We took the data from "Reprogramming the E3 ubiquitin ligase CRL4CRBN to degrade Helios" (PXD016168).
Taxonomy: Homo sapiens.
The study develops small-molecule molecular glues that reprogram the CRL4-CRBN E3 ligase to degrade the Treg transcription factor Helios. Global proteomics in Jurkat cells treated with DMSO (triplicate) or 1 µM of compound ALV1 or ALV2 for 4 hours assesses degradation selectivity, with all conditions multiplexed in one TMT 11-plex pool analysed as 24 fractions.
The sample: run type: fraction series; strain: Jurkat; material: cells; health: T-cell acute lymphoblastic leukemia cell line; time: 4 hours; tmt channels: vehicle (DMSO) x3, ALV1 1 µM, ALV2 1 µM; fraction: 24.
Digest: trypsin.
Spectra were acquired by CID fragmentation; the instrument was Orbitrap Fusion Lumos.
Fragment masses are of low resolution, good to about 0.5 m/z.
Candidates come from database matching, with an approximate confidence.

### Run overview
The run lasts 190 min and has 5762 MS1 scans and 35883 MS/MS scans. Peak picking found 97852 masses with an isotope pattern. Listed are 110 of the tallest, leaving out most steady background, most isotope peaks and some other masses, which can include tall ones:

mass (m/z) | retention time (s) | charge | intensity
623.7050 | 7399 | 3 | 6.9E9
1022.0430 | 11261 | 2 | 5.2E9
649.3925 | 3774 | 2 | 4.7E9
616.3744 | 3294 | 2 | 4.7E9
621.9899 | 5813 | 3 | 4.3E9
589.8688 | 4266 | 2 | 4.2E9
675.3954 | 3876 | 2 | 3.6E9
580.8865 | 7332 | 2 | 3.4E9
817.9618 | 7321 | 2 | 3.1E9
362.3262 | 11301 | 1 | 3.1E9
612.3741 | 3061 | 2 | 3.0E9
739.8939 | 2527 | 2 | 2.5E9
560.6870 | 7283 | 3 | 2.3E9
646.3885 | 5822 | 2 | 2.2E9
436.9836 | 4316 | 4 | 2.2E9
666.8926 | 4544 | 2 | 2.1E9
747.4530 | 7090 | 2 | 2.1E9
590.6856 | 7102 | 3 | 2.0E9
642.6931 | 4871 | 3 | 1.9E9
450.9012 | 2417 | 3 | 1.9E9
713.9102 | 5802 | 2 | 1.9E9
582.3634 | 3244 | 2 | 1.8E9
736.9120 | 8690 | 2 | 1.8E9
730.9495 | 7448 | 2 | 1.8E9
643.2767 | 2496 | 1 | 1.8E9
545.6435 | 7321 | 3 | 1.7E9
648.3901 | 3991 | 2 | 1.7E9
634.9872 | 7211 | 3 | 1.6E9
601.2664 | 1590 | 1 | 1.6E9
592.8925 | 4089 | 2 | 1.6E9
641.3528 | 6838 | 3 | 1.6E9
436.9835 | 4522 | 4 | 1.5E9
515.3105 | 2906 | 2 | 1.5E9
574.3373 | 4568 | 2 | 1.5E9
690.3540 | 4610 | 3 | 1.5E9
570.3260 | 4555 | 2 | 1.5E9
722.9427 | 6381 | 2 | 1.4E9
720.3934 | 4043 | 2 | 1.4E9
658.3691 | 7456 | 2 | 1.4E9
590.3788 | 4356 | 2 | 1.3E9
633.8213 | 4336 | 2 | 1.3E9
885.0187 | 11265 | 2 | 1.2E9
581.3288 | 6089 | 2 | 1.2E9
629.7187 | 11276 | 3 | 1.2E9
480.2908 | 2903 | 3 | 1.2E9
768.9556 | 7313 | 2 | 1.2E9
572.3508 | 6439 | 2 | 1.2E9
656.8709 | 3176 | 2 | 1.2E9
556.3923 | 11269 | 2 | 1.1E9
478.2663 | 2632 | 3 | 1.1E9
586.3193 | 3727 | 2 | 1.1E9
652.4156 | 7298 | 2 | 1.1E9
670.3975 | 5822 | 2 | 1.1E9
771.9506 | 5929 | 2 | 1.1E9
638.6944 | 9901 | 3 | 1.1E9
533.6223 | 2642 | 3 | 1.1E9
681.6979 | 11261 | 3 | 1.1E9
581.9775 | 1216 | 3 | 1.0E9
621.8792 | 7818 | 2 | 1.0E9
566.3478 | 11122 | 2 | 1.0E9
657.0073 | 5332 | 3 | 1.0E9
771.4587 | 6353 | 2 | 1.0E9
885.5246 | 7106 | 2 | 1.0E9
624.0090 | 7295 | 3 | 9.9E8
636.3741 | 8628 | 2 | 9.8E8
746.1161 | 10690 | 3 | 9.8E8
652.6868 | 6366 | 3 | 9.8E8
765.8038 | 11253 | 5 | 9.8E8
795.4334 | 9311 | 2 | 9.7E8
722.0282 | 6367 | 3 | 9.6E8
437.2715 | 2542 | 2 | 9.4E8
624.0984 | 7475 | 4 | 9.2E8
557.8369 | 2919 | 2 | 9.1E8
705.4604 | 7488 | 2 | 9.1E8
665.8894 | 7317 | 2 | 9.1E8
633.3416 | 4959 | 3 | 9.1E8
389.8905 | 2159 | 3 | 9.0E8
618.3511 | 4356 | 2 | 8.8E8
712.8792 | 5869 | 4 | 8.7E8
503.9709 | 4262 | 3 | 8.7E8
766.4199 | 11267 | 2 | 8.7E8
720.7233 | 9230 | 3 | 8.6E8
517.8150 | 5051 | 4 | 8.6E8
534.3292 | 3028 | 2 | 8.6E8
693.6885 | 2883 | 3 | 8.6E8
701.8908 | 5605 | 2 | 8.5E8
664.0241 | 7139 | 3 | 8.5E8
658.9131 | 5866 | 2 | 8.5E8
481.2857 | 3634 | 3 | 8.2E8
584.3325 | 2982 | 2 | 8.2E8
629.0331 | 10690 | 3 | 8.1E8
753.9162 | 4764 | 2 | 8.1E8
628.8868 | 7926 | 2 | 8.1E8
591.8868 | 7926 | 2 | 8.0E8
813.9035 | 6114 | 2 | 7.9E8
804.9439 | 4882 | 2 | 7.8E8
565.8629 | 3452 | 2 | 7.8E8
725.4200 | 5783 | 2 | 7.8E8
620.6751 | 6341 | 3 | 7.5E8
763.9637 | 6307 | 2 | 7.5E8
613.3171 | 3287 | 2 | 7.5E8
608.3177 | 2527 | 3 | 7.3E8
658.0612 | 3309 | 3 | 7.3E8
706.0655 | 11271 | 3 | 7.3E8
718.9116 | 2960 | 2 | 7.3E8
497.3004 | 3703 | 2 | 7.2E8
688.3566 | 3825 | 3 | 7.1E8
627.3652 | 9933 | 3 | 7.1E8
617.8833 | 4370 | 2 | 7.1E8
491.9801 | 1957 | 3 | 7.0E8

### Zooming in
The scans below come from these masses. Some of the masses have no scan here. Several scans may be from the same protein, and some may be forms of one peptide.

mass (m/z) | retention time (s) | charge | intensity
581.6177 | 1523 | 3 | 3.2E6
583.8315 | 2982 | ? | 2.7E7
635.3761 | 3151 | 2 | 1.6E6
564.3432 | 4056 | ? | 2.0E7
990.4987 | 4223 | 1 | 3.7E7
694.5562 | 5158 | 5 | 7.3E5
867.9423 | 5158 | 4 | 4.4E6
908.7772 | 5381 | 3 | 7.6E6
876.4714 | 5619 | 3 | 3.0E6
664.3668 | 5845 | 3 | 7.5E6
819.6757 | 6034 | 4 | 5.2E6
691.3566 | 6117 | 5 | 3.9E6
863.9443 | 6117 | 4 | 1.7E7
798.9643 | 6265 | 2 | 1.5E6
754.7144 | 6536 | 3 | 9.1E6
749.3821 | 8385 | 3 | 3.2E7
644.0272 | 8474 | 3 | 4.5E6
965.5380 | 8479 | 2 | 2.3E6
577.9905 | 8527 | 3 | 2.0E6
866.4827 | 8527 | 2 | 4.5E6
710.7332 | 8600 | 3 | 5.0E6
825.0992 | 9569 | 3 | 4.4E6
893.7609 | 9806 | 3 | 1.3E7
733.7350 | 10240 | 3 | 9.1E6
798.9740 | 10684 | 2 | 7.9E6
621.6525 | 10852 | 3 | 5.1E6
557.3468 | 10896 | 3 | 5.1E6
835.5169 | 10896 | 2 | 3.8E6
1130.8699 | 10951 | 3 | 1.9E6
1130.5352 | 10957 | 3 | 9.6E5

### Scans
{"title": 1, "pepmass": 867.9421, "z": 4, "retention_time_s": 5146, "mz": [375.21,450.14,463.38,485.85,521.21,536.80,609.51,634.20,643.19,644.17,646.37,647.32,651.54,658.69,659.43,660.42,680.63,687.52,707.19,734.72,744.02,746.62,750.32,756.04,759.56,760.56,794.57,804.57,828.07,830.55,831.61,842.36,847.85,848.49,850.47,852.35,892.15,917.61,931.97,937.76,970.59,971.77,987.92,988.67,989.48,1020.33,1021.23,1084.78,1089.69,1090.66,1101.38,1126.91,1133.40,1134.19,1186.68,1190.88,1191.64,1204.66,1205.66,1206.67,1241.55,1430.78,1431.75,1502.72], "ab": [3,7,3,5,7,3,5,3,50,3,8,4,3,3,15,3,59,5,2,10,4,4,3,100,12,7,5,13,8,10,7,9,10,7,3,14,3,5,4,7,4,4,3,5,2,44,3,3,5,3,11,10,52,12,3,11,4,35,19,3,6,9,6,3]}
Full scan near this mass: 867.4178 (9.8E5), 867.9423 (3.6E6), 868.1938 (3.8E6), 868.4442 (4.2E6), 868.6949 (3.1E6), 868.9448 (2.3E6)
Proposed peptide: (+229.16)-DTSLLASATDPEPC(+57.02)SSPHRPQM(+15.99)VSPVSK(+229.16)
ID confidence: 99%
Source protein: Protein TMED8 (TMED8, Q6PL24)
Peak assignments:
y18(3+) or y11(2+) 756.04
y16(3+) 680.63
y18(2+) 1133.40
y16(2+) 1020.33
b10 1204.66
b10 13C 1205.66
y4 659.43
y12(2+) 804.57
b5 759.56
y19(2+) 1190.88
b19(2+) 1126.91
b6 830.55
b12 1430.78
b4 646.37
b5 13C 760.56
b12 13C 1431.75
y9(2+) 609.51
y10(2+) 687.52
b8 988.67
b7 917.61
b9 1089.69
b4 13C 647.32
b8-H2O 970.59
y5 746.62
y17(2+) 1084.78
b10-H2O 1186.68
y2 463.38
b9 13C 1090.66
y4 13C 660.42
b8 13C 989.48

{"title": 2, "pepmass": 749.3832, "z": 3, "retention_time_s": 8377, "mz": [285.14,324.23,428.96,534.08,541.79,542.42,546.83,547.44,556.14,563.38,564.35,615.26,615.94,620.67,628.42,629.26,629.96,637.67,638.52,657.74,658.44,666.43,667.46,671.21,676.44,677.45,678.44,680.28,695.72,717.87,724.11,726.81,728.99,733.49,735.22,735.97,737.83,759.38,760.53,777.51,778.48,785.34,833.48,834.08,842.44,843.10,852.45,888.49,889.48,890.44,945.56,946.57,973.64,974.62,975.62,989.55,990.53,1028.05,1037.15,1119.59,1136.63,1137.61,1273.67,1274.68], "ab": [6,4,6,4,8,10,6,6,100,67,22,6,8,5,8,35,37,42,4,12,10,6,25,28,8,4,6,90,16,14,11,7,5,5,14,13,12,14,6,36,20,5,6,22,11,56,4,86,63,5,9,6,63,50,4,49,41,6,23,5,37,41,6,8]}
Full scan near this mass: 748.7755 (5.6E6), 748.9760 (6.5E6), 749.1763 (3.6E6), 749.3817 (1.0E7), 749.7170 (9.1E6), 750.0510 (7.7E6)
Proposed peptide: (+229.16)-MSDLTPVHFTPLDSSVDR
ID confidence: 99%
Source protein: Nitric oxide synthase-interacting protein (NOSIP, Q9Y314)
Peak assignments:
b8(2+) 556.14
b10(2+) 680.28
y8 888.49
y5 or b3 563.38
b7 973.64
y8 13C 889.48
b7 13C 974.62
y9 989.55
y11(2+) 637.67
y10 1136.63
b5 777.51
b10-H2O(2+) 671.21
b5 13C 778.48
y13(2+) 735.22
y15(2+) or b13(2+) 842.44
b4-H2O 658.44
a7 945.56
y11-H2O(2+) 628.42
b4 676.44
y6 678.44
y11 1273.67
y10-NH3 1119.59
b4 13C 677.45

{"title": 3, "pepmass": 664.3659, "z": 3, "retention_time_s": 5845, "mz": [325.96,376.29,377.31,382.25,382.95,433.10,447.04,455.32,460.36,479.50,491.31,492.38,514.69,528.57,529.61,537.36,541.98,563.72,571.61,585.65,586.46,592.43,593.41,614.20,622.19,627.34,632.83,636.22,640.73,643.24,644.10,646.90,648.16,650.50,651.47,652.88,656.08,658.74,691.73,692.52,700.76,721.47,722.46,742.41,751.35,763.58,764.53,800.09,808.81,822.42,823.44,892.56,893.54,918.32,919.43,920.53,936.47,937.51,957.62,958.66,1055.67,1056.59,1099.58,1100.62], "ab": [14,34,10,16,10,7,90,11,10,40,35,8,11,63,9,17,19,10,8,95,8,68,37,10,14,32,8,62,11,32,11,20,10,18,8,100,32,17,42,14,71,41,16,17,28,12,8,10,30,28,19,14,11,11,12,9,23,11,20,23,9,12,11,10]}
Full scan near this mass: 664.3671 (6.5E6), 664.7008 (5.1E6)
Proposed peptide: (+229.16)-LGHILEYNTETDK(+229.16)
ID confidence: 99%
Source protein: Kelch-like protein 7 (KLHL7, Q8IXQ5)
Peak assignments:
b8(2+) 585.65
b6(2+) 447.04
b10(2+) 700.76
y3 592.43
b7(2+) 528.57
b9(2+) 636.22
y4 721.47
y2 491.31
y1 376.29
y5 822.42
y6 936.47
b4 650.50
b3 537.36
y4 13C 722.46
b2-H2O or b5(2+) 382.25
b4(2+) 325.96
b6 892.56
b5 763.58
y6-NH3 919.43
y7 1099.58
y6 13C 937.51
y7 13C 1100.62
y1 13C 377.31
b7 1055.67
b4 13C 651.47
y2 13C 492.38

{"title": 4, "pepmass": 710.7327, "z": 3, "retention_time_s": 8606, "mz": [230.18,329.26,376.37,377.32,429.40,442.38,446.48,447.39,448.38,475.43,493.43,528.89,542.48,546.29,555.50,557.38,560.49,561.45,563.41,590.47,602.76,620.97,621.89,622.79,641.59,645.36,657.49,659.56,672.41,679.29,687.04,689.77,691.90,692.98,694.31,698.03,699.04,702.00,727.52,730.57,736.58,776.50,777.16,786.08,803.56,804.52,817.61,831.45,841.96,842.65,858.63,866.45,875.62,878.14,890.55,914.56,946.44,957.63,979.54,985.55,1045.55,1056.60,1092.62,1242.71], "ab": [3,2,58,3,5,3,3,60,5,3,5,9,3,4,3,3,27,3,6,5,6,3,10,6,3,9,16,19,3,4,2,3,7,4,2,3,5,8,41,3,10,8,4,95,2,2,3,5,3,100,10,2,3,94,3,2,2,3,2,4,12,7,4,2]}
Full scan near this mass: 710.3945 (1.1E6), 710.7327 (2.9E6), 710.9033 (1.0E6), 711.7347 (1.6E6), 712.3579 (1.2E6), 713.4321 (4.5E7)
Proposed peptide: (+229.16)-AEQINQ(+0.98)AAGEASAVLAK(+229.16)
ID confidence: 40%
Close rivals: (+229.16)-AEQ(+0.98)INQAAGEASAVLAK(+229.16) (35%); (+229.16)-AEQIN(+0.98)QAAGEASAVLAK(+229.16) (20%)
Source protein: Stomatin-like protein 2, mitochondrial (STOML2, Q9UJZ1)
Peak assignments under the best match:
b15(2+) 842.65
b14(2+) 786.08
b16(2+) 878.14
y2 447.39
y1 376.37
b13-H2O(2+) 727.52
y3 560.49
y4 659.56
b11(2+) 657.49
b10(2+) 621.89
b13(2+) 736.58
b8(2+) or y9-H2O(2+) 528.89
b8 1056.60
y2-H2O 429.40
y2 13C 448.38
b7 985.55
y6 817.61
b9(2+) 557.38
y3 13C 561.45
y1 13C 377.32
y3-H2O 542.48
a7 957.63
b10 1242.71
b6 914.56

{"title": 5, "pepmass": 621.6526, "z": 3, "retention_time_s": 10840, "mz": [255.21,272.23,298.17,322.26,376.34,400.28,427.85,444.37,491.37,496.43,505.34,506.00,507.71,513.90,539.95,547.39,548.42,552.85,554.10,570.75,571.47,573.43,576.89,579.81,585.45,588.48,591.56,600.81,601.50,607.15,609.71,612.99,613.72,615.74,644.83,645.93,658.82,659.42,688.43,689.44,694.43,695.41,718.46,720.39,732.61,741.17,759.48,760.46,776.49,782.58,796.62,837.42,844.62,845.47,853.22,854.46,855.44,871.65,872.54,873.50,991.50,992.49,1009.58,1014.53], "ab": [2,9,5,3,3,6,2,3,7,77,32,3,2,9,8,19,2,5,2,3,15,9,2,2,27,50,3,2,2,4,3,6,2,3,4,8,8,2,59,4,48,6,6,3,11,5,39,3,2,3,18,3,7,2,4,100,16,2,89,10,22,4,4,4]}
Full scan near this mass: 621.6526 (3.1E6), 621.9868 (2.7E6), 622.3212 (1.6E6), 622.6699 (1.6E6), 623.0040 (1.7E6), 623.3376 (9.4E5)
Proposed peptide: (+229.16)-TLEDALHC(+57.02)FFQPR
ID confidence: 99%
Source protein: Ubl carboxyl-terminal hydrolase 18 (USP18, Q9UMW8)
Peak assignments:
y6 854.46
b6 872.54
y7(2+) 496.43
b4 688.43
y9(2+) 588.48
y5 694.43
b5 759.48
b7(2+) 505.34
b8(2+) 585.45
y7 991.50
y4 547.39
b11(2+) 796.62
y6 13C 855.44
b10(2+) 732.61
b6 13C 873.50
b3 573.43
y2 272.23
b9(2+) 658.82
y10(2+) 645.93
y3 400.28
y5 13C 695.41
y8(2+) 552.85
y7 13C 992.49
b4 13C 689.44
b7 1009.58
b5 13C 760.46
b2 444.37
y6-NH3 837.42
y4 13C 548.42
y2-NH3 255.21

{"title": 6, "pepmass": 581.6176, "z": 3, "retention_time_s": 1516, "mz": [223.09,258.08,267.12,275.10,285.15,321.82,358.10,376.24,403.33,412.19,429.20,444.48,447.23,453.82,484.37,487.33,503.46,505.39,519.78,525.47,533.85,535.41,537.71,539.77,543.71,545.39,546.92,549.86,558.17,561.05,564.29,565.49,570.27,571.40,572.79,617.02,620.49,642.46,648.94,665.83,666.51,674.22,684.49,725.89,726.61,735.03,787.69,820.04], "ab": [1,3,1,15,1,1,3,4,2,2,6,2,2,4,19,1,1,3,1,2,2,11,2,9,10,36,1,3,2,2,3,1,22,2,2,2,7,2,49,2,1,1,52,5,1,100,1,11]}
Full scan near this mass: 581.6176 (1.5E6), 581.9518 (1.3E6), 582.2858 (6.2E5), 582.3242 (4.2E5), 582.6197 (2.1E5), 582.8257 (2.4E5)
Proposed peptide: NC(+57.02)TAGAVYTYHEK(+229.16)
ID confidence: 99%
Source protein: Nitric oxide synthase-interacting protein (NOSIP, Q9Y314)
Peak assignments:
y11(2+) 735.03
b12(2+) or y10(2+) 684.49
y9(2+) 648.94
y11-H2O(3+) 484.37
b2 275.10
y6(2+) 535.41
y12(3+) 543.71
y8(2+) 620.49
b4-H2O 429.20
y11-H2O(2+) 725.89
y5(2+) 453.82
b3-H2O 358.10
b2-NH3 258.08
y2 505.39
b4 447.23
y3 642.46

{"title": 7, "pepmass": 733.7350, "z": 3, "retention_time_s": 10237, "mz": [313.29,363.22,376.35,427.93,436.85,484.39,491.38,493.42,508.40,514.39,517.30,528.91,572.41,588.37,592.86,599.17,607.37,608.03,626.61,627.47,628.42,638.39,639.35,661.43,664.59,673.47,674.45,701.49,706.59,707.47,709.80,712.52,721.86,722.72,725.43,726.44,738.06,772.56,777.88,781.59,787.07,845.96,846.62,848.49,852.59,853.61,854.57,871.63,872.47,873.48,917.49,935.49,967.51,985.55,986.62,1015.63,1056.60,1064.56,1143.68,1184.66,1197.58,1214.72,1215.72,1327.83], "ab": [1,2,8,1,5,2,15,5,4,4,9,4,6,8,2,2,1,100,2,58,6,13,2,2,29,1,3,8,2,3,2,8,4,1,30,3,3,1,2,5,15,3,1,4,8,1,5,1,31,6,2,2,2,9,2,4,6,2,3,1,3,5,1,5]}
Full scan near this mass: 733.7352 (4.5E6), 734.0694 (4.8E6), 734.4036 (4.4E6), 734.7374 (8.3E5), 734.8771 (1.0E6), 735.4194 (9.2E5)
Proposed peptide: (+229.16)-NAVIPQYQALFSM(+15.99)DK(+229.16)
ID confidence: 99%
Source protein: ATP-dependent clpX-like chaperone, mitochondrial (CLPX, O76031)
Peak assignments:
b9(2+) 608.03
b4 627.47
y5 872.47
y4 725.43
b10(2+) 664.59
y11(2+) 787.07
y2 491.38
y3 638.39
y6 985.55
y1 376.35
b6 852.59
b4 13C 628.42
y7 1056.60
y5 13C 873.48
b8(2+) 572.41
b12(2+) 781.59
b9 1214.72
b10 1327.83
y5-H2O 854.57
y5(2+) 436.85
y6(2+) 493.42
b7 1015.63
b3 514.39
b7(2+) 508.40
y7(2+) 528.91
b11(2+) 738.06
b8 1143.68
y9(2+) 674.45
b13-H2O(2+) 845.96
y4 13C 726.44
b5-H2O 706.59
y8(2+) 592.86
y6 13C 986.62
y3 13C 639.35
b9 13C 1215.72
y8 1184.66
b6 13C 853.61

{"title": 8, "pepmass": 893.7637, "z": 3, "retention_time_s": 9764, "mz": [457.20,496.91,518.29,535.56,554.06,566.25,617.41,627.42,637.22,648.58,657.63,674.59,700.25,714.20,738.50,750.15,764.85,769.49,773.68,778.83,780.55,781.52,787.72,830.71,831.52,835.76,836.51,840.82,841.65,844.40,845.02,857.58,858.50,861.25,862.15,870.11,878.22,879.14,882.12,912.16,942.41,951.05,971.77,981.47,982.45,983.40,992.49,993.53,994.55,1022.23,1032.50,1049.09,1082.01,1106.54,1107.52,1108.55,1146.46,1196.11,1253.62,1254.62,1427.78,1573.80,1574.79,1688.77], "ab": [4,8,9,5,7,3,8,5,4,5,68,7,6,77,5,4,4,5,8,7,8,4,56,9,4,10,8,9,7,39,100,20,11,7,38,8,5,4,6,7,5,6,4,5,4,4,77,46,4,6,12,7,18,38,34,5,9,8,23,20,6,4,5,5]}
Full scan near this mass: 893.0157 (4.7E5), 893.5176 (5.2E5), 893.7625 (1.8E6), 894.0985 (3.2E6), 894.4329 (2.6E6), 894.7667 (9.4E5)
Proposed peptide: (+229.16)-HIFTEPDEDLFNPDYVEVDR
ID confidence: 99%
Source protein: Chromodomain-helicase-DNA-binding protein 6 (CHD6, Q8TD26)
Peak assignments:
b10(2+) 714.20
y8 992.49
b9(2+) 657.63
b11(2+) 787.72
y8 13C 993.53
b12(2+) 844.40
y9 1106.54
y10 1253.62
b5 857.58
y10 13C 1254.62
b16(2+) 1082.01
b5 13C 858.50
b17(2+) 1146.46
y4 518.29
y5 617.41
y6 780.55
y8(2+) 496.91
y15(2+) 912.16
b7(2+) 535.56
b11 13C 1574.79
b11 1573.80
y6 13C 781.52

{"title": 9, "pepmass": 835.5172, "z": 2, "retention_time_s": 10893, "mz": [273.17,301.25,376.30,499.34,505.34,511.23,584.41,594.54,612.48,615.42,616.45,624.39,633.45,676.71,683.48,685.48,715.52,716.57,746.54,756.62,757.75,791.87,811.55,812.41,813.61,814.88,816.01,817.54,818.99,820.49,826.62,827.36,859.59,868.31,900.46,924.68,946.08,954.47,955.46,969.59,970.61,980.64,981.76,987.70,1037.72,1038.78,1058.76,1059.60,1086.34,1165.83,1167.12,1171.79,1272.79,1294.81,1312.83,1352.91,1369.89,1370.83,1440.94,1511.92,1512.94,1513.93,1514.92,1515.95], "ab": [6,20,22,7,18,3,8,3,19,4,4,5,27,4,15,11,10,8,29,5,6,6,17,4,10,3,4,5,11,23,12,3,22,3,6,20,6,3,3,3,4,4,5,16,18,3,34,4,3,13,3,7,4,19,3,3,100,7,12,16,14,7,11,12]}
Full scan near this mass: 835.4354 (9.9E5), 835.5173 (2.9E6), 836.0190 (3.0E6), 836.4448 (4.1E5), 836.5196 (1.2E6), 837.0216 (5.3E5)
Proposed peptide: (+229.16)-APTIAQLLQEK(+229.16)
ID confidence: 99%
Source protein: Chromodomain-helicase-DNA-binding protein 6 (CHD6, Q8TD26)
Peak assignments:
y10 1369.89
y7 1058.76
y4 746.54
y3 633.45
y5 859.59
y1 376.30
b1 301.25
b7 924.68
b10 1294.81
b4 612.48
y2 505.34
b8 1037.72
b6 811.55
y6 987.70
b5 683.48
b9 1165.83
precursor-H2O(2+) 826.62
y10(2+) 685.48
a4 584.41
y8 1171.79
b3 499.34
y10 13C 1370.83
a1 273.17
y6-NH3 970.61
y3-NH3 616.45
b6 13C 812.41
y9 1272.79
y7 13C 1059.60
y3-H2O 615.42
y10-NH3 1352.91
y6-H2O 969.59
b8 13C 1038.78
b4-H2O 594.54

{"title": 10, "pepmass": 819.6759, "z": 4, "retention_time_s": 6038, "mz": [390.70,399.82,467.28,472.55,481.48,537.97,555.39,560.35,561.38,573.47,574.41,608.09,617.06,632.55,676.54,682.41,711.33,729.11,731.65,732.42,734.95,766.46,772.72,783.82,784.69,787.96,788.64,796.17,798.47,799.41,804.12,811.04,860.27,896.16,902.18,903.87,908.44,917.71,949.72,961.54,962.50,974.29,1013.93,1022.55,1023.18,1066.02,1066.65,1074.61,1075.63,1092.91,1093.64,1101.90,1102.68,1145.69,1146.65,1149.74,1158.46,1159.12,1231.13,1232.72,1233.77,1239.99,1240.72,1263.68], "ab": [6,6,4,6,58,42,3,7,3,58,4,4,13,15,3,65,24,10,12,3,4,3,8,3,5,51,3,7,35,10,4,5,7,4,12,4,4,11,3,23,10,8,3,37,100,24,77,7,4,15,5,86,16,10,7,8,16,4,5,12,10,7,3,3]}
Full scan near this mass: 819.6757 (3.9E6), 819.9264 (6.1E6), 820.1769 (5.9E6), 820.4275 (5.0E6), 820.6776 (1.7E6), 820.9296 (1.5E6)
Proposed peptide: (+229.16)-QNTPQYLASPLDQEVVPC(+57.02)TPSHVGRPR
ID confidence: 99%
Source protein: Histone-lysine N-methyltransferase, H3 lysine-79 specific (DOT1L, Q8TEK3)
Peak assignments:
y20(2+) 1101.90
b3 573.47
b6(2+) 481.48
b7(2+) 537.97
y18(2+) 1022.55
b5 798.47
y19(2+) 1066.02
y19(3+) 711.33
b6 961.54
y21(2+) 1158.46
y11(2+) 632.55
b9(2+) 617.06
y13(2+) 731.65
b9 1232.72
y24(3+) 902.18
y16(2+) 917.71
y20-H2O(3+) or y20-NH3(3+) 729.11
b9 13C 1233.77
b8 1145.69
b6 13C 962.50
b5 13C 799.41
y21(3+) 772.72
b8 13C 1146.65
b7 1074.61
y14(2+) 796.17
b7 13C 1075.63
b3 13C 574.41
b3-H2O 555.39
y11 1263.68

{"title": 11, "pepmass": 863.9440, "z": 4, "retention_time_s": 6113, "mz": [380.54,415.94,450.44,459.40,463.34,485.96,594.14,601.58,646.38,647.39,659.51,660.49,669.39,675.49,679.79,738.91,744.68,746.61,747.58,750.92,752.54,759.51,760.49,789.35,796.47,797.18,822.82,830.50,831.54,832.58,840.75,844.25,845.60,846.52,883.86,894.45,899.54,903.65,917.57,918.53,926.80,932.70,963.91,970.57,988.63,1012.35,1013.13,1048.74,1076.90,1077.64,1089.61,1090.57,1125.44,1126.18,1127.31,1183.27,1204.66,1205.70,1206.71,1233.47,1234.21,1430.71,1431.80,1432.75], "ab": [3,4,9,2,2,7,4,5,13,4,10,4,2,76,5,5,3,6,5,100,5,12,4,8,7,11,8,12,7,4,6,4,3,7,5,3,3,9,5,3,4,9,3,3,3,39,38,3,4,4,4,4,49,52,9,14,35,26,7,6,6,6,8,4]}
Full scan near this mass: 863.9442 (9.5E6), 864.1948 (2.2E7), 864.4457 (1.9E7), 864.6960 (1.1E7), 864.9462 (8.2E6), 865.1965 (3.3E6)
Compared with scan 1, the neutral mass is about 15.99 Da lighter. The peaks in common include scan 1's b7, b8, b9, b10, b12, y2, y4 and y5. Moved by the same mass, divided by the ion's charge: scan 1's y12(2+) to 796.47, y16(2+) to 1012.35, y16(3+) to 675.49, y18(2+) to 1125.44.
Proposed peptide: (+229.16)-DTSLLASATDPEPC(+57.02)SSPHRPQMVSPVSK(+229.16)
ID confidence: 99%
Source protein: Protein TMED8 (TMED8, Q6PL24)
Peak assignments:
y16(3+) 675.49
y18(2+) 1125.44
y16(2+) 1012.35
b10 1204.66
b10 13C 1205.70
b4 646.38
b5 759.51
b6 830.50
y4 659.51
y20(3+) 822.82
b6 13C 831.54
y12(2+) 796.47
y5 746.61
b12 1430.71
b7 917.57
y4 13C 660.49
b5 13C 760.49
b4 13C 647.39
b9 1089.61
b8-H2O 970.57
b7-H2O 899.54
b8 988.63
b7 13C 918.53
b18(2+) 1048.74
y6 845.60
y2 463.34

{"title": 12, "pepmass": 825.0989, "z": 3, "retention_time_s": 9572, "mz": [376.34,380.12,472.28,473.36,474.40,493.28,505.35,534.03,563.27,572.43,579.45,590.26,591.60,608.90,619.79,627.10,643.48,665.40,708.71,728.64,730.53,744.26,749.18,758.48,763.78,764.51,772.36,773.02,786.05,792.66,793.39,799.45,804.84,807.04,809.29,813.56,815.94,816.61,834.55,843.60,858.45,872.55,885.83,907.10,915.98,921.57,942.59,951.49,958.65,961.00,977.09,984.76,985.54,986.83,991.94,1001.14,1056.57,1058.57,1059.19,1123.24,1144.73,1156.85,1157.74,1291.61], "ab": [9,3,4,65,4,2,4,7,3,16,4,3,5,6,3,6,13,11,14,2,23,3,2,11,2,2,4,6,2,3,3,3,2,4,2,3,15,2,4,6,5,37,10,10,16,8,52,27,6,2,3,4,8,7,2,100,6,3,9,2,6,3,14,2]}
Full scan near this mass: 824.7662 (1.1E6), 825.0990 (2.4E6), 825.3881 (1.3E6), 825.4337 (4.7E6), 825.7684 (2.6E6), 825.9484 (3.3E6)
Proposed peptide: (+229.16)-SASDDHTIC(+57.02)LWDISAVPK(+229.16)
ID confidence: 99%
Source protein: Histone-binding protein RBBP4 (RBBP4, Q09028)
Peak assignments:
b16(2+) 1001.14
y2 473.36
y14(2+) 942.59
b13(2+) 872.55
b15(2+) 951.49
y5 730.53
b14(2+) 915.98
y3 572.43
b12(2+) 815.94
y4 643.48
b10(2+) 665.40
b11(2+) 758.48
b14-H2O(2+) 907.10
y1 376.34
b9(2+) 608.90
y6 843.60
b8 1056.57
y8 1144.73
y7 958.65
b7(2+) 472.28
y2 13C 474.40
b4 590.26

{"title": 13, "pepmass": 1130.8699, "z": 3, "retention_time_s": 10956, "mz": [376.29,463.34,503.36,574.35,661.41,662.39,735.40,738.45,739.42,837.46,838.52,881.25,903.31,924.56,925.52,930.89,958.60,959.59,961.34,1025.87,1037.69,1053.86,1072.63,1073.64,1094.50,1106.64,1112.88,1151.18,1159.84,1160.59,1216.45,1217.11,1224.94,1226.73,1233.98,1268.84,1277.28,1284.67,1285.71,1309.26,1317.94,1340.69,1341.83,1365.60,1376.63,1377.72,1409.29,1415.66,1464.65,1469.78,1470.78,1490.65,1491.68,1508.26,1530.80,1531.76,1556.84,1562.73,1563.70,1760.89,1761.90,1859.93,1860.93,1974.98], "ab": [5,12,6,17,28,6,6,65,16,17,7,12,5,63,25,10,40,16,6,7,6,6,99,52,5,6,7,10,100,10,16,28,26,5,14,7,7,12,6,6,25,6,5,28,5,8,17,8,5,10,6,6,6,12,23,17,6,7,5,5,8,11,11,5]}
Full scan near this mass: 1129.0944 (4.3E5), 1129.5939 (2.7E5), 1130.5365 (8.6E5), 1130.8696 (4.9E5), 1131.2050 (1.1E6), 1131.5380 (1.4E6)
Proposed peptide: (+229.16)-C(+57.02)LASPSLNPGNESGFVDMC(+57.02)SLSVC(+57.02)DSK(+229.16) selected as M+1
ID confidence: 90%
Close rivals: (+229.16)-C(+57.02)LASPSLNPGN(+0.98)ESGFVDMC(+57.02)SLSVC(+57.02)DSK(+229.16) (5%)
Source protein: Chromodomain-helicase-DNA-binding protein 6 (CHD6, Q8TD26)
Peak assignments under the best match:
y19(2+) 1159.84
b8 1072.63
y4 738.45
y6 924.56
b8 13C 1073.64
b7 958.60
y23(2+) 1365.60
b4 661.41
b23-H2O(2+) 1317.94
y6 13C 925.52
y11 1530.80
y5 837.46
y11 13C 1531.76
b3 574.35
y20(2+) 1216.45
y4 13C 739.42
b7 13C 959.59
b21(2+) 1233.98
y9 1284.67
b15(2+) 881.25
y2 463.34
b16 1859.93
b16 13C 1860.93
b16(2+) 930.89
b12 1469.78
y10 1415.66
b22(2+) 1277.28
y5 13C 838.52
b12 13C 1470.78
y8-H2O 1106.64
y9 13C 1285.71
y15(2+) 961.34
b2 503.36
b11 1340.69
b13 1556.84
y7 1037.69
b4 13C 662.39
b12(2+) 735.40
y1 376.29
b11 13C 1341.83
b17 1974.98
b15 1760.89
b10 1226.73

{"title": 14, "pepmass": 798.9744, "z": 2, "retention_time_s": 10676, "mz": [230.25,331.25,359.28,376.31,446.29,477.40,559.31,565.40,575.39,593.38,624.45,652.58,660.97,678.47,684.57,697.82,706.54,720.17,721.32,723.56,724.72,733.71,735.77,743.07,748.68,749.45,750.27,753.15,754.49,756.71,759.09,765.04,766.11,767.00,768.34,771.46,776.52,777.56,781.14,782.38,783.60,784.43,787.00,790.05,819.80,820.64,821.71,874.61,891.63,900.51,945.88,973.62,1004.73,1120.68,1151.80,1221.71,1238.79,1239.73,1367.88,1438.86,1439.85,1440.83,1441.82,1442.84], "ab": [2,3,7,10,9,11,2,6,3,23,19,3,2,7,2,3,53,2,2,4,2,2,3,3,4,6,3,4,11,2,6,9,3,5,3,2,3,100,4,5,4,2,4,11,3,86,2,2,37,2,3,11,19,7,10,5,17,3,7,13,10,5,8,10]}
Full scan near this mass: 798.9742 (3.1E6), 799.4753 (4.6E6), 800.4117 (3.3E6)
Proposed peptide: (+229.16)-ESFLAPVFTK(+229.16)
ID confidence: 99%
Source protein: Chromodomain-helicase-DNA-binding protein 6 (CHD6, Q8TD26)
Peak assignments:
b5 777.56
y5 820.64
b4 706.54
y6 891.63
b3 593.38
y7 1004.73
y3 624.45
y9 1238.79
y2 477.40
precursor-H2O(2+) 790.05
b7 973.62
y8 1151.80
y1 376.31
b2 446.29
b8 1120.68
a4 678.47
a3 565.40
b9 1221.71
y4 723.56
b3-H2O 575.39
a1 331.25
y9 13C 1239.73
y5 13C 821.71

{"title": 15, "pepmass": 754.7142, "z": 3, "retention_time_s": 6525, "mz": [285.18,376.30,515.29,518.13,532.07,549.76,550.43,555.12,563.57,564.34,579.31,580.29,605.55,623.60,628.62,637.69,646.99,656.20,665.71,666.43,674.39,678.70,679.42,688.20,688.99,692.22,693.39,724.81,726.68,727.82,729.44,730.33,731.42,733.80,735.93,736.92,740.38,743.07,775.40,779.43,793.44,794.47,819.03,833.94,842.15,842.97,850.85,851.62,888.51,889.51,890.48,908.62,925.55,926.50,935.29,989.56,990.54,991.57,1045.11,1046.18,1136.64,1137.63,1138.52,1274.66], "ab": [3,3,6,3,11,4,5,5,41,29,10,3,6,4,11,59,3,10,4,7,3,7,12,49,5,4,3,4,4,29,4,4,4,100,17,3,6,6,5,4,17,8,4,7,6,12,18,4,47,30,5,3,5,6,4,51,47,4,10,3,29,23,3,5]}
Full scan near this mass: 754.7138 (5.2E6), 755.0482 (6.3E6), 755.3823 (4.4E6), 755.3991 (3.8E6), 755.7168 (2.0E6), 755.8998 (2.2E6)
Relative to scan 2, this peptide measures about 15.99 Da heavier. The peaks in common include that scan's y8 and y10. Shifted by that mass, divided by the ion's charge: scan 2's b5 to 793.44, b10(2+) to 688.20.
Proposed peptide: (+229.16)-M(+15.99)SDLTPVHFTPLDSSVDR
ID confidence: 99%
Source protein: Nitric oxide synthase-interacting protein (NOSIP, Q9Y314)
Peak assignments:
y11(2+) or b9(2+) 637.69
y9 or b7 989.56
b10(2+) 688.20
y8 888.51
y5 or b8(2+) 563.57
y8 13C 889.51
y10 1136.64
y10 13C 1137.63
b13(2+) 850.85
b5 793.44
b9-H2O(2+) or y11-H2O(2+) 628.62
b3 579.31
b5 13C 794.47
b5-H2O 775.40
b4-H2O 674.39
b3 13C 580.29

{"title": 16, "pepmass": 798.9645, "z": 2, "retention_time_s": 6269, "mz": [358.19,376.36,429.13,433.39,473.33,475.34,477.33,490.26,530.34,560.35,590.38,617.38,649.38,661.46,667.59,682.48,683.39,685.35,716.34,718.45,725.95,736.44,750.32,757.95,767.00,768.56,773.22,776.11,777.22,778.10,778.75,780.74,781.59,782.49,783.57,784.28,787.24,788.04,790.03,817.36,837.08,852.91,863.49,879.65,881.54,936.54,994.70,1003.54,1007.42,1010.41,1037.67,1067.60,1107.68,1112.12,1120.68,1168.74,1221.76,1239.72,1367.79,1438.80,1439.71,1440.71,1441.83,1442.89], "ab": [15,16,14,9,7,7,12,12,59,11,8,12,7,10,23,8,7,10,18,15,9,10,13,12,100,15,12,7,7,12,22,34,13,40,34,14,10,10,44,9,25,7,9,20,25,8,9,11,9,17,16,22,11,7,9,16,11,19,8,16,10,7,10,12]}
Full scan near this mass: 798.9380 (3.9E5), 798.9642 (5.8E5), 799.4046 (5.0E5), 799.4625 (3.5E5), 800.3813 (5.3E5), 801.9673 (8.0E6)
Proposed peptide: (+229.16)-QAMGVYGALTK(+229.16)
ID confidence: 99%
Source protein: Stomatin-like protein 2, mitochondrial (STOML2, Q9UJZ1)
Peak assignments:
precursor-H2O(2+) 790.03
y6 881.54
b6 879.65
y10 1239.72
b5 716.34
y9 1168.74
y8 1037.67
y1 376.36
y5 718.45
b1 358.19
b2 429.13
b4 617.38
y2 477.33
b10 1221.76
b3 560.35
y4 661.46
b8 1007.42
y6-H2O 863.49
b9 1120.68
y3 590.38
b7 936.54

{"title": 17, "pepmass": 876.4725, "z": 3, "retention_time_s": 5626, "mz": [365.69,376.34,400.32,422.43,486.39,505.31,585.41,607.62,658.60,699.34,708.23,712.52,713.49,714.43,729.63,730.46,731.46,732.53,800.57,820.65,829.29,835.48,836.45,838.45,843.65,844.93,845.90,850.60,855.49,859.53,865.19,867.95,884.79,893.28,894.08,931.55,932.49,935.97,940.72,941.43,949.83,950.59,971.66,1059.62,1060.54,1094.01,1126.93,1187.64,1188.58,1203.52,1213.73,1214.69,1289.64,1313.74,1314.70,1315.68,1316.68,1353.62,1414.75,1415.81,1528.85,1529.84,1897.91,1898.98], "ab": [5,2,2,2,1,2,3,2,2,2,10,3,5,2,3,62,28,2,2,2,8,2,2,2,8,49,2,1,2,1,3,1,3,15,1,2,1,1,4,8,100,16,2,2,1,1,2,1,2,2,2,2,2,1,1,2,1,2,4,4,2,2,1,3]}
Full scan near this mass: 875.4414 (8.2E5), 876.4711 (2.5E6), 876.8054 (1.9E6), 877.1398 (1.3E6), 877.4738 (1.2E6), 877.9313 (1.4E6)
Proposed peptide: (+229.16)-GNALGASMQQQVNQQIPQEK(+229.16)
ID confidence: 99%
Source protein: ATP-dependent clpX-like chaperone, mitochondrial (CLPX, O76031)
Peak assignments:
b16(2+) 949.83
y4 730.46
y4 13C 731.46
b15(2+) 893.28
b12(2+) 708.23
b14(2+) 829.29
y5 843.65
y4(2+) 365.69
b16-H2O(2+) 940.72
b12 1414.75
b12 13C 1415.81
b4 585.41
y2 505.31
y6 971.66
b11(2+) 658.60
y8 1213.73
b9 1059.62
y1 376.34
y8 13C 1214.69
b7 800.57
b11 1315.68
b8 931.55
b13 13C 1529.84
b13 1528.85
b9 13C 1060.54
b10 1187.64
b11 13C 1316.68
b8 13C 932.49

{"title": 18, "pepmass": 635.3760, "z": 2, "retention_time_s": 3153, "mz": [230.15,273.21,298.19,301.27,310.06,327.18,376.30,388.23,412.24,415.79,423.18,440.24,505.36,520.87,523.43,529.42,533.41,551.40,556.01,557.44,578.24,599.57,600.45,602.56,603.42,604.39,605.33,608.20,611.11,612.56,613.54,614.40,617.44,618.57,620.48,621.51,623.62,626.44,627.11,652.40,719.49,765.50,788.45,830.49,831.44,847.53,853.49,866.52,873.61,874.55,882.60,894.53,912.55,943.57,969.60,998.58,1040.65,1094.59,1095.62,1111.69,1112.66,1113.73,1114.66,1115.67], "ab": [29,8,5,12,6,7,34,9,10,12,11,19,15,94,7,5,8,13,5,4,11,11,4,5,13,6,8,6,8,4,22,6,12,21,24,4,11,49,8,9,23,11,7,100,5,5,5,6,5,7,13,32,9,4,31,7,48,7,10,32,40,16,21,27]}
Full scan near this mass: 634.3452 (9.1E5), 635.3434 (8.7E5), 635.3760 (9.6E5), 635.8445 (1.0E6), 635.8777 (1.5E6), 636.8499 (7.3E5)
Proposed peptide: (+229.16)-ASYTLEK(+229.16)
ID confidence: 99%
Source protein: Trophinin (TRO, Q12816)
Peak assignments:
precursor-H2O(2+) 626.44
y1 376.30
b6 894.53
y6 969.60
y4 719.49
y3 618.57
y2 505.36
b3 551.40
y5 882.60
b1 301.27
b5 765.50
b2 388.23
b4 652.40
b3-H2O 533.41
a1 273.21
a3 523.43
a6 866.52

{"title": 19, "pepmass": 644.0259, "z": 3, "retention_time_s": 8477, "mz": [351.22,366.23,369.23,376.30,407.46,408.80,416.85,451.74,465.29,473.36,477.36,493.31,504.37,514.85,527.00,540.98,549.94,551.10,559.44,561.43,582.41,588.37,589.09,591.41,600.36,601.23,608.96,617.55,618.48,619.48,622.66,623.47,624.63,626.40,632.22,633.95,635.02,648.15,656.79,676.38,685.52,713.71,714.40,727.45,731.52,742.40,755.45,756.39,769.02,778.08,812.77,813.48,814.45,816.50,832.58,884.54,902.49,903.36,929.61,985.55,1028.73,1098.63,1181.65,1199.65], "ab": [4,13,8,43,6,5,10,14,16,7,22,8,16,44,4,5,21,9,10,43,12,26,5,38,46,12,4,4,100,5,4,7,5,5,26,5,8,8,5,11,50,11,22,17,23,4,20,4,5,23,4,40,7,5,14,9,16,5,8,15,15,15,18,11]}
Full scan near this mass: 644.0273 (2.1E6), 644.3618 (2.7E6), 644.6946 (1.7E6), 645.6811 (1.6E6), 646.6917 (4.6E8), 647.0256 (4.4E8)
Proposed peptide: (+229.16)-TPSSDVLVFDYTK(+229.16)
ID confidence: 99%
Source protein: Histone-binding protein RBBP4 (RBBP4, Q09028) (or a close relative)
Peak assignments:
b8(2+) 514.85
y1 376.30
b9(2+) 588.37
b12(2+) 778.08
y2 477.36
y4 755.45
b11(2+) 727.45
b7(2+) 465.29
y5 902.49
b8 1028.73
y5(2+) 451.74
y5-H2O 884.54
b7 929.61
y3-NH3 623.47
b6 816.50
b12-H2O(2+) 769.02
b6(2+) 408.80
y5 13C 903.36
y4 13C 756.39

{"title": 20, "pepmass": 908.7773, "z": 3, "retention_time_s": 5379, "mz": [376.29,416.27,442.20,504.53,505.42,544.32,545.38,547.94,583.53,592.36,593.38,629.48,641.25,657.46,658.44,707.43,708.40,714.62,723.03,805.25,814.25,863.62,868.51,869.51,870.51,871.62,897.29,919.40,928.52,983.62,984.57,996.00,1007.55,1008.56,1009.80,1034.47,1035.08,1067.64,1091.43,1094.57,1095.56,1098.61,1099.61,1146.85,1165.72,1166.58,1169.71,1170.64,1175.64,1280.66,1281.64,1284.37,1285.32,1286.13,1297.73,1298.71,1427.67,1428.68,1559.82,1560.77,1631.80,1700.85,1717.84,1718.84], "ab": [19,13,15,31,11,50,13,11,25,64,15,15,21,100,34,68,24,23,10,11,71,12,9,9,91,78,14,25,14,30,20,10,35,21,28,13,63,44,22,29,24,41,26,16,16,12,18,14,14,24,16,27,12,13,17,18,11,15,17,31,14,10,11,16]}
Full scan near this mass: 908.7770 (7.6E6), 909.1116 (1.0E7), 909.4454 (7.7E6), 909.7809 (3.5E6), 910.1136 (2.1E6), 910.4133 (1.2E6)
Proposed peptide: (+229.16)-SVQLPNDDAQFDASHYDSEK(+229.16)
ID confidence: 99%
Source protein: Histone-binding protein RBBP4 (RBBP4, Q09028)
Peak assignments:
b4 657.46
y5 870.51
y12(2+) 814.25
y4 707.43
y3 592.36
b3 544.32
b8 1098.61
y6 1007.55
b4 13C 658.44
y6(2+) 504.53
b7 983.62
y7 1094.57
b16(2+) 1009.80
b8 13C 1099.61
y8(2+) 583.53
y4 13C 708.40
y9 1280.66
y7 13C 1095.56
y10(2+) 714.62
y17(2+) 1091.43
y6 13C 1008.56
b7 13C 984.57
y1 376.29
b9 1169.71
b10 1297.73
b12 1559.82
y9 13C 1281.64
y8 1165.72
a4 629.48
y3 13C 593.38
b9 13C 1170.64
b3 13C 545.38
b2 416.27
y16(2+) 1034.47
y8 13C 1166.58
b14 1717.84
y7(2+) 547.94
y10 1427.67
b11(2+) 723.03
b14-NH3 1700.85
b6 868.51

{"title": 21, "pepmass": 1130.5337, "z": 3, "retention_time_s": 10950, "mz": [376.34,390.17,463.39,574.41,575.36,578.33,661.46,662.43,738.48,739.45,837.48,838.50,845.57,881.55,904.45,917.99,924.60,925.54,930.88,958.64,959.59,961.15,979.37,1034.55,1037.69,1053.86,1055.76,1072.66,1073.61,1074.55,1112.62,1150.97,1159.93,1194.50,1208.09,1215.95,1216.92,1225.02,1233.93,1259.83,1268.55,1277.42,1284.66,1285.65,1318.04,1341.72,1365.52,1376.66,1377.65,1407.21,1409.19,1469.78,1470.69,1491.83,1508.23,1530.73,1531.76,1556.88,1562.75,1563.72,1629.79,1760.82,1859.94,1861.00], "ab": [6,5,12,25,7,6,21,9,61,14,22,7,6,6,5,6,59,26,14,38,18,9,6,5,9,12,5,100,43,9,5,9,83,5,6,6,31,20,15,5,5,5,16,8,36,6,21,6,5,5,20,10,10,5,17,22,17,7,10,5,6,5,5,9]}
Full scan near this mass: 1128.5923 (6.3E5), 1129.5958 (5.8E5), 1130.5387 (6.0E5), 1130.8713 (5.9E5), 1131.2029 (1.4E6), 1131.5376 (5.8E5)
Proposed peptide: (+229.16)-C(+57.02)LASPSLNPGNESGFVDMC(+57.02)SLSVC(+57.02)DSK(+229.16)
ID confidence: 99%
Source protein: Chromodomain-helicase-DNA-binding protein 6 (CHD6, Q8TD26)
Peak assignments:
b8 1072.66
y19(2+) 1159.93
y4 738.48
y6 924.60
b8 13C 1073.61
b7 958.64
b23-H2O(2+) 1318.04
y20(2+) 1216.92
y6 13C 925.54
b3 574.41
y11 1530.73
y5 837.48
y23(2+) 1365.52
b4 661.46
b7 13C 959.59
y11 13C 1531.76
y9 1284.66
b21(2+) 1233.93
y4 13C 739.45
b16(2+) 930.88
b18(2+) 1053.86
y2 463.39
b12 1469.78
b12 13C 1470.69
b4 13C 662.43
y15(2+) 961.15
y7 1037.69
y9 13C 1285.65
b3 13C 575.36
y5 13C 838.50
b13 1556.88
y12 1629.79
y1 376.34
b6 845.57
y3 578.33
b22(2+) 1277.42
b15 1760.82
b16 1859.94
y26-H2O(2+) 1491.83
b1 390.17
b8-NH3 1055.76

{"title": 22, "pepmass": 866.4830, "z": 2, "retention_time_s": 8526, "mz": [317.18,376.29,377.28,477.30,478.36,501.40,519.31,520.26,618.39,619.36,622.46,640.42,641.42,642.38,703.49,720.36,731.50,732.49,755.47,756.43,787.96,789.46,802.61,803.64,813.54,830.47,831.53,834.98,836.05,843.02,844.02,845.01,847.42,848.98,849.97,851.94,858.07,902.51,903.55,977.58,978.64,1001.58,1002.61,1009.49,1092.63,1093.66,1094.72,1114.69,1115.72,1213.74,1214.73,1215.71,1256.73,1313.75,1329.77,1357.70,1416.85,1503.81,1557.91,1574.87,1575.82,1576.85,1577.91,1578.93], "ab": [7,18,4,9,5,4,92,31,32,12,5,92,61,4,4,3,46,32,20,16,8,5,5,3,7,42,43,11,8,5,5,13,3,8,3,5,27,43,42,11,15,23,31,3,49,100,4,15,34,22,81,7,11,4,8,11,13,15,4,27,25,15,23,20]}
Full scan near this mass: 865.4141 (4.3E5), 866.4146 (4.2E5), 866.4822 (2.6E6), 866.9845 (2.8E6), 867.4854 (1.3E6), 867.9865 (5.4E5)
Against scan 19, the neutral mass is about 198.10 Da lighter. The peaks in common include that scan's y2, y4 and y5. Shifted by that mass: scan 19's b6 to 618.39 (b4 here), b7 to 731.50 (b5 here), b8 to 830.47 (b6 here).
Proposed peptide: (+229.16)-SSDVLVFDYTK(+229.16)
ID confidence: 99%
Source protein: Histone-binding protein RBBP4 (RBBP4, Q09028) (or a close relative)
Peak assignments:
y3 640.42
b3 519.31
b8 1092.63
b5 731.50
y5 902.51
b6 830.47
b4 618.39
b3 13C 520.26
y6 1001.58
y8 1213.74
y4 755.47
y1 or a2 376.29
y7 1114.69
b4 13C 619.36
b7 977.58
y2 477.30
b1 317.18
b6-NH3 813.54
a6 802.61
y3-H2O 622.46
a5 703.49

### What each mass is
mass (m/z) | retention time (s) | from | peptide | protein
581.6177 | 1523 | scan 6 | NC(+57.02)TAGAVYTYHEK(+229.16) | NOSIP
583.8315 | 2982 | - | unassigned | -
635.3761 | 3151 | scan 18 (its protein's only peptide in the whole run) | (+229.16)-ASYTLEK(+229.16) | TRO (rests on one peptide)
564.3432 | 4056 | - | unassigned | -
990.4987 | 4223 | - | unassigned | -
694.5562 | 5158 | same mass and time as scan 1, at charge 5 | (+229.16)-DTSLLASATDPEPC(+57.02)SSPHRPQM(+15.99)VSPVSK(+229.16) | TMED8
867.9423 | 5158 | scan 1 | (+229.16)-DTSLLASATDPEPC(+57.02)SSPHRPQM(+15.99)VSPVSK(+229.16) | TMED8
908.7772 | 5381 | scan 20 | (+229.16)-SVQLPNDDAQFDASHYDSEK(+229.16) | RBBP4
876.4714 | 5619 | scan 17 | (+229.16)-GNALGASMQQQVNQQIPQEK(+229.16) | CLPX
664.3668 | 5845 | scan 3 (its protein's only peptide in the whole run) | (+229.16)-LGHILEYNTETDK(+229.16) | KLHL7 (rests on one peptide)
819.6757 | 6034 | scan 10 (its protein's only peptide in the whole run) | (+229.16)-QNTPQYLASPLDQEVVPC(+57.02)TPSHVGRPR | DOT1L (rests on one peptide)
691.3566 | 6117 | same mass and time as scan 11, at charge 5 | (+229.16)-DTSLLASATDPEPC(+57.02)SSPHRPQMVSPVSK(+229.16) | TMED8
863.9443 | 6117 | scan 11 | (+229.16)-DTSLLASATDPEPC(+57.02)SSPHRPQMVSPVSK(+229.16) | TMED8
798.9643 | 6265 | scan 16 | (+229.16)-QAMGVYGALTK(+229.16) | STOML2
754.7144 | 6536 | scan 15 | (+229.16)-M(+15.99)SDLTPVHFTPLDSSVDR | NOSIP
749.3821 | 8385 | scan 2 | (+229.16)-MSDLTPVHFTPLDSSVDR | NOSIP
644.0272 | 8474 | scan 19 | (+229.16)-TPSSDVLVFDYTK(+229.16) | RBBP4 (or a close relative)
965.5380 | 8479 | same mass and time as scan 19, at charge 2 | (+229.16)-TPSSDVLVFDYTK(+229.16) | RBBP4 (or a close relative)
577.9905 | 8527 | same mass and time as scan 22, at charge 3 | (+229.16)-SSDVLVFDYTK(+229.16) | RBBP4 (or a close relative)
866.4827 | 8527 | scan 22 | (+229.16)-SSDVLVFDYTK(+229.16) | RBBP4 (or a close relative)
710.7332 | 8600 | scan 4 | (+229.16)-AEQINQ(+0.98)AAGEASAVLAK(+229.16) (site uncertain) | STOML2
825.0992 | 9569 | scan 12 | (+229.16)-SASDDHTIC(+57.02)LWDISAVPK(+229.16) | RBBP4
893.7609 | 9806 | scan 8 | (+229.16)-HIFTEPDEDLFNPDYVEVDR | CHD6
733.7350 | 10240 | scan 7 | (+229.16)-NAVIPQYQALFSM(+15.99)DK(+229.16) | CLPX
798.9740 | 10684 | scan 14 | (+229.16)-ESFLAPVFTK(+229.16) | CHD6
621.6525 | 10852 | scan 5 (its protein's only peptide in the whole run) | (+229.16)-TLEDALHC(+57.02)FFQPR | USP18 (rests on one peptide)
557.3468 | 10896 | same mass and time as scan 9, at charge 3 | (+229.16)-APTIAQLLQEK(+229.16) | CHD6
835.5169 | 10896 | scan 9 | (+229.16)-APTIAQLLQEK(+229.16) | CHD6
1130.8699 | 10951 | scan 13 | (+229.16)-C(+57.02)LASPSLNPGNESGFVDMC(+57.02)SLSVC(+57.02)DSK(+229.16) selected as M+1 | CHD6
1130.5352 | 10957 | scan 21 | (+229.16)-C(+57.02)LASPSLNPGNESGFVDMC(+57.02)SLSVC(+57.02)DSK(+229.16) | CHD6

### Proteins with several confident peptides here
- Scans 2, 6 and 15: 2 peptides of Nitric oxide synthase-interacting protein (NOSIP, Q9Y314). These scans cover residues 7-19 and 194-211 of its 301 residues.
- Scans 4 and 16: 2 peptides of Stomatin-like protein 2, mitochondrial (STOML2, Q9UJZ1). These scans cover residues 234-250 and 311-321 of its 356 residues.
- Scans 7 and 17: 2 peptides of ATP-dependent clpX-like chaperone, mitochondrial (CLPX, O76031). These scans cover residues 250-269 and 523-537 of its 633 residues.
- Scans 8, 9, 13, 14 and 21: 4 peptides of Chromodomain-helicase-DNA-binding protein 6 (CHD6, Q8TD26). These scans cover residues 360-379, 1809-1835, 2073-2083 and 2163-2172 of its 2715 residues.
- Scans 12, 19, 20 and 22: 4 peptides of Histone-binding protein RBBP4 (RBBP4, Q09028). These scans cover residues 83-102, 144-156 and 195-212 of its 425 residues. 2 of the peptides could also come from a close relative.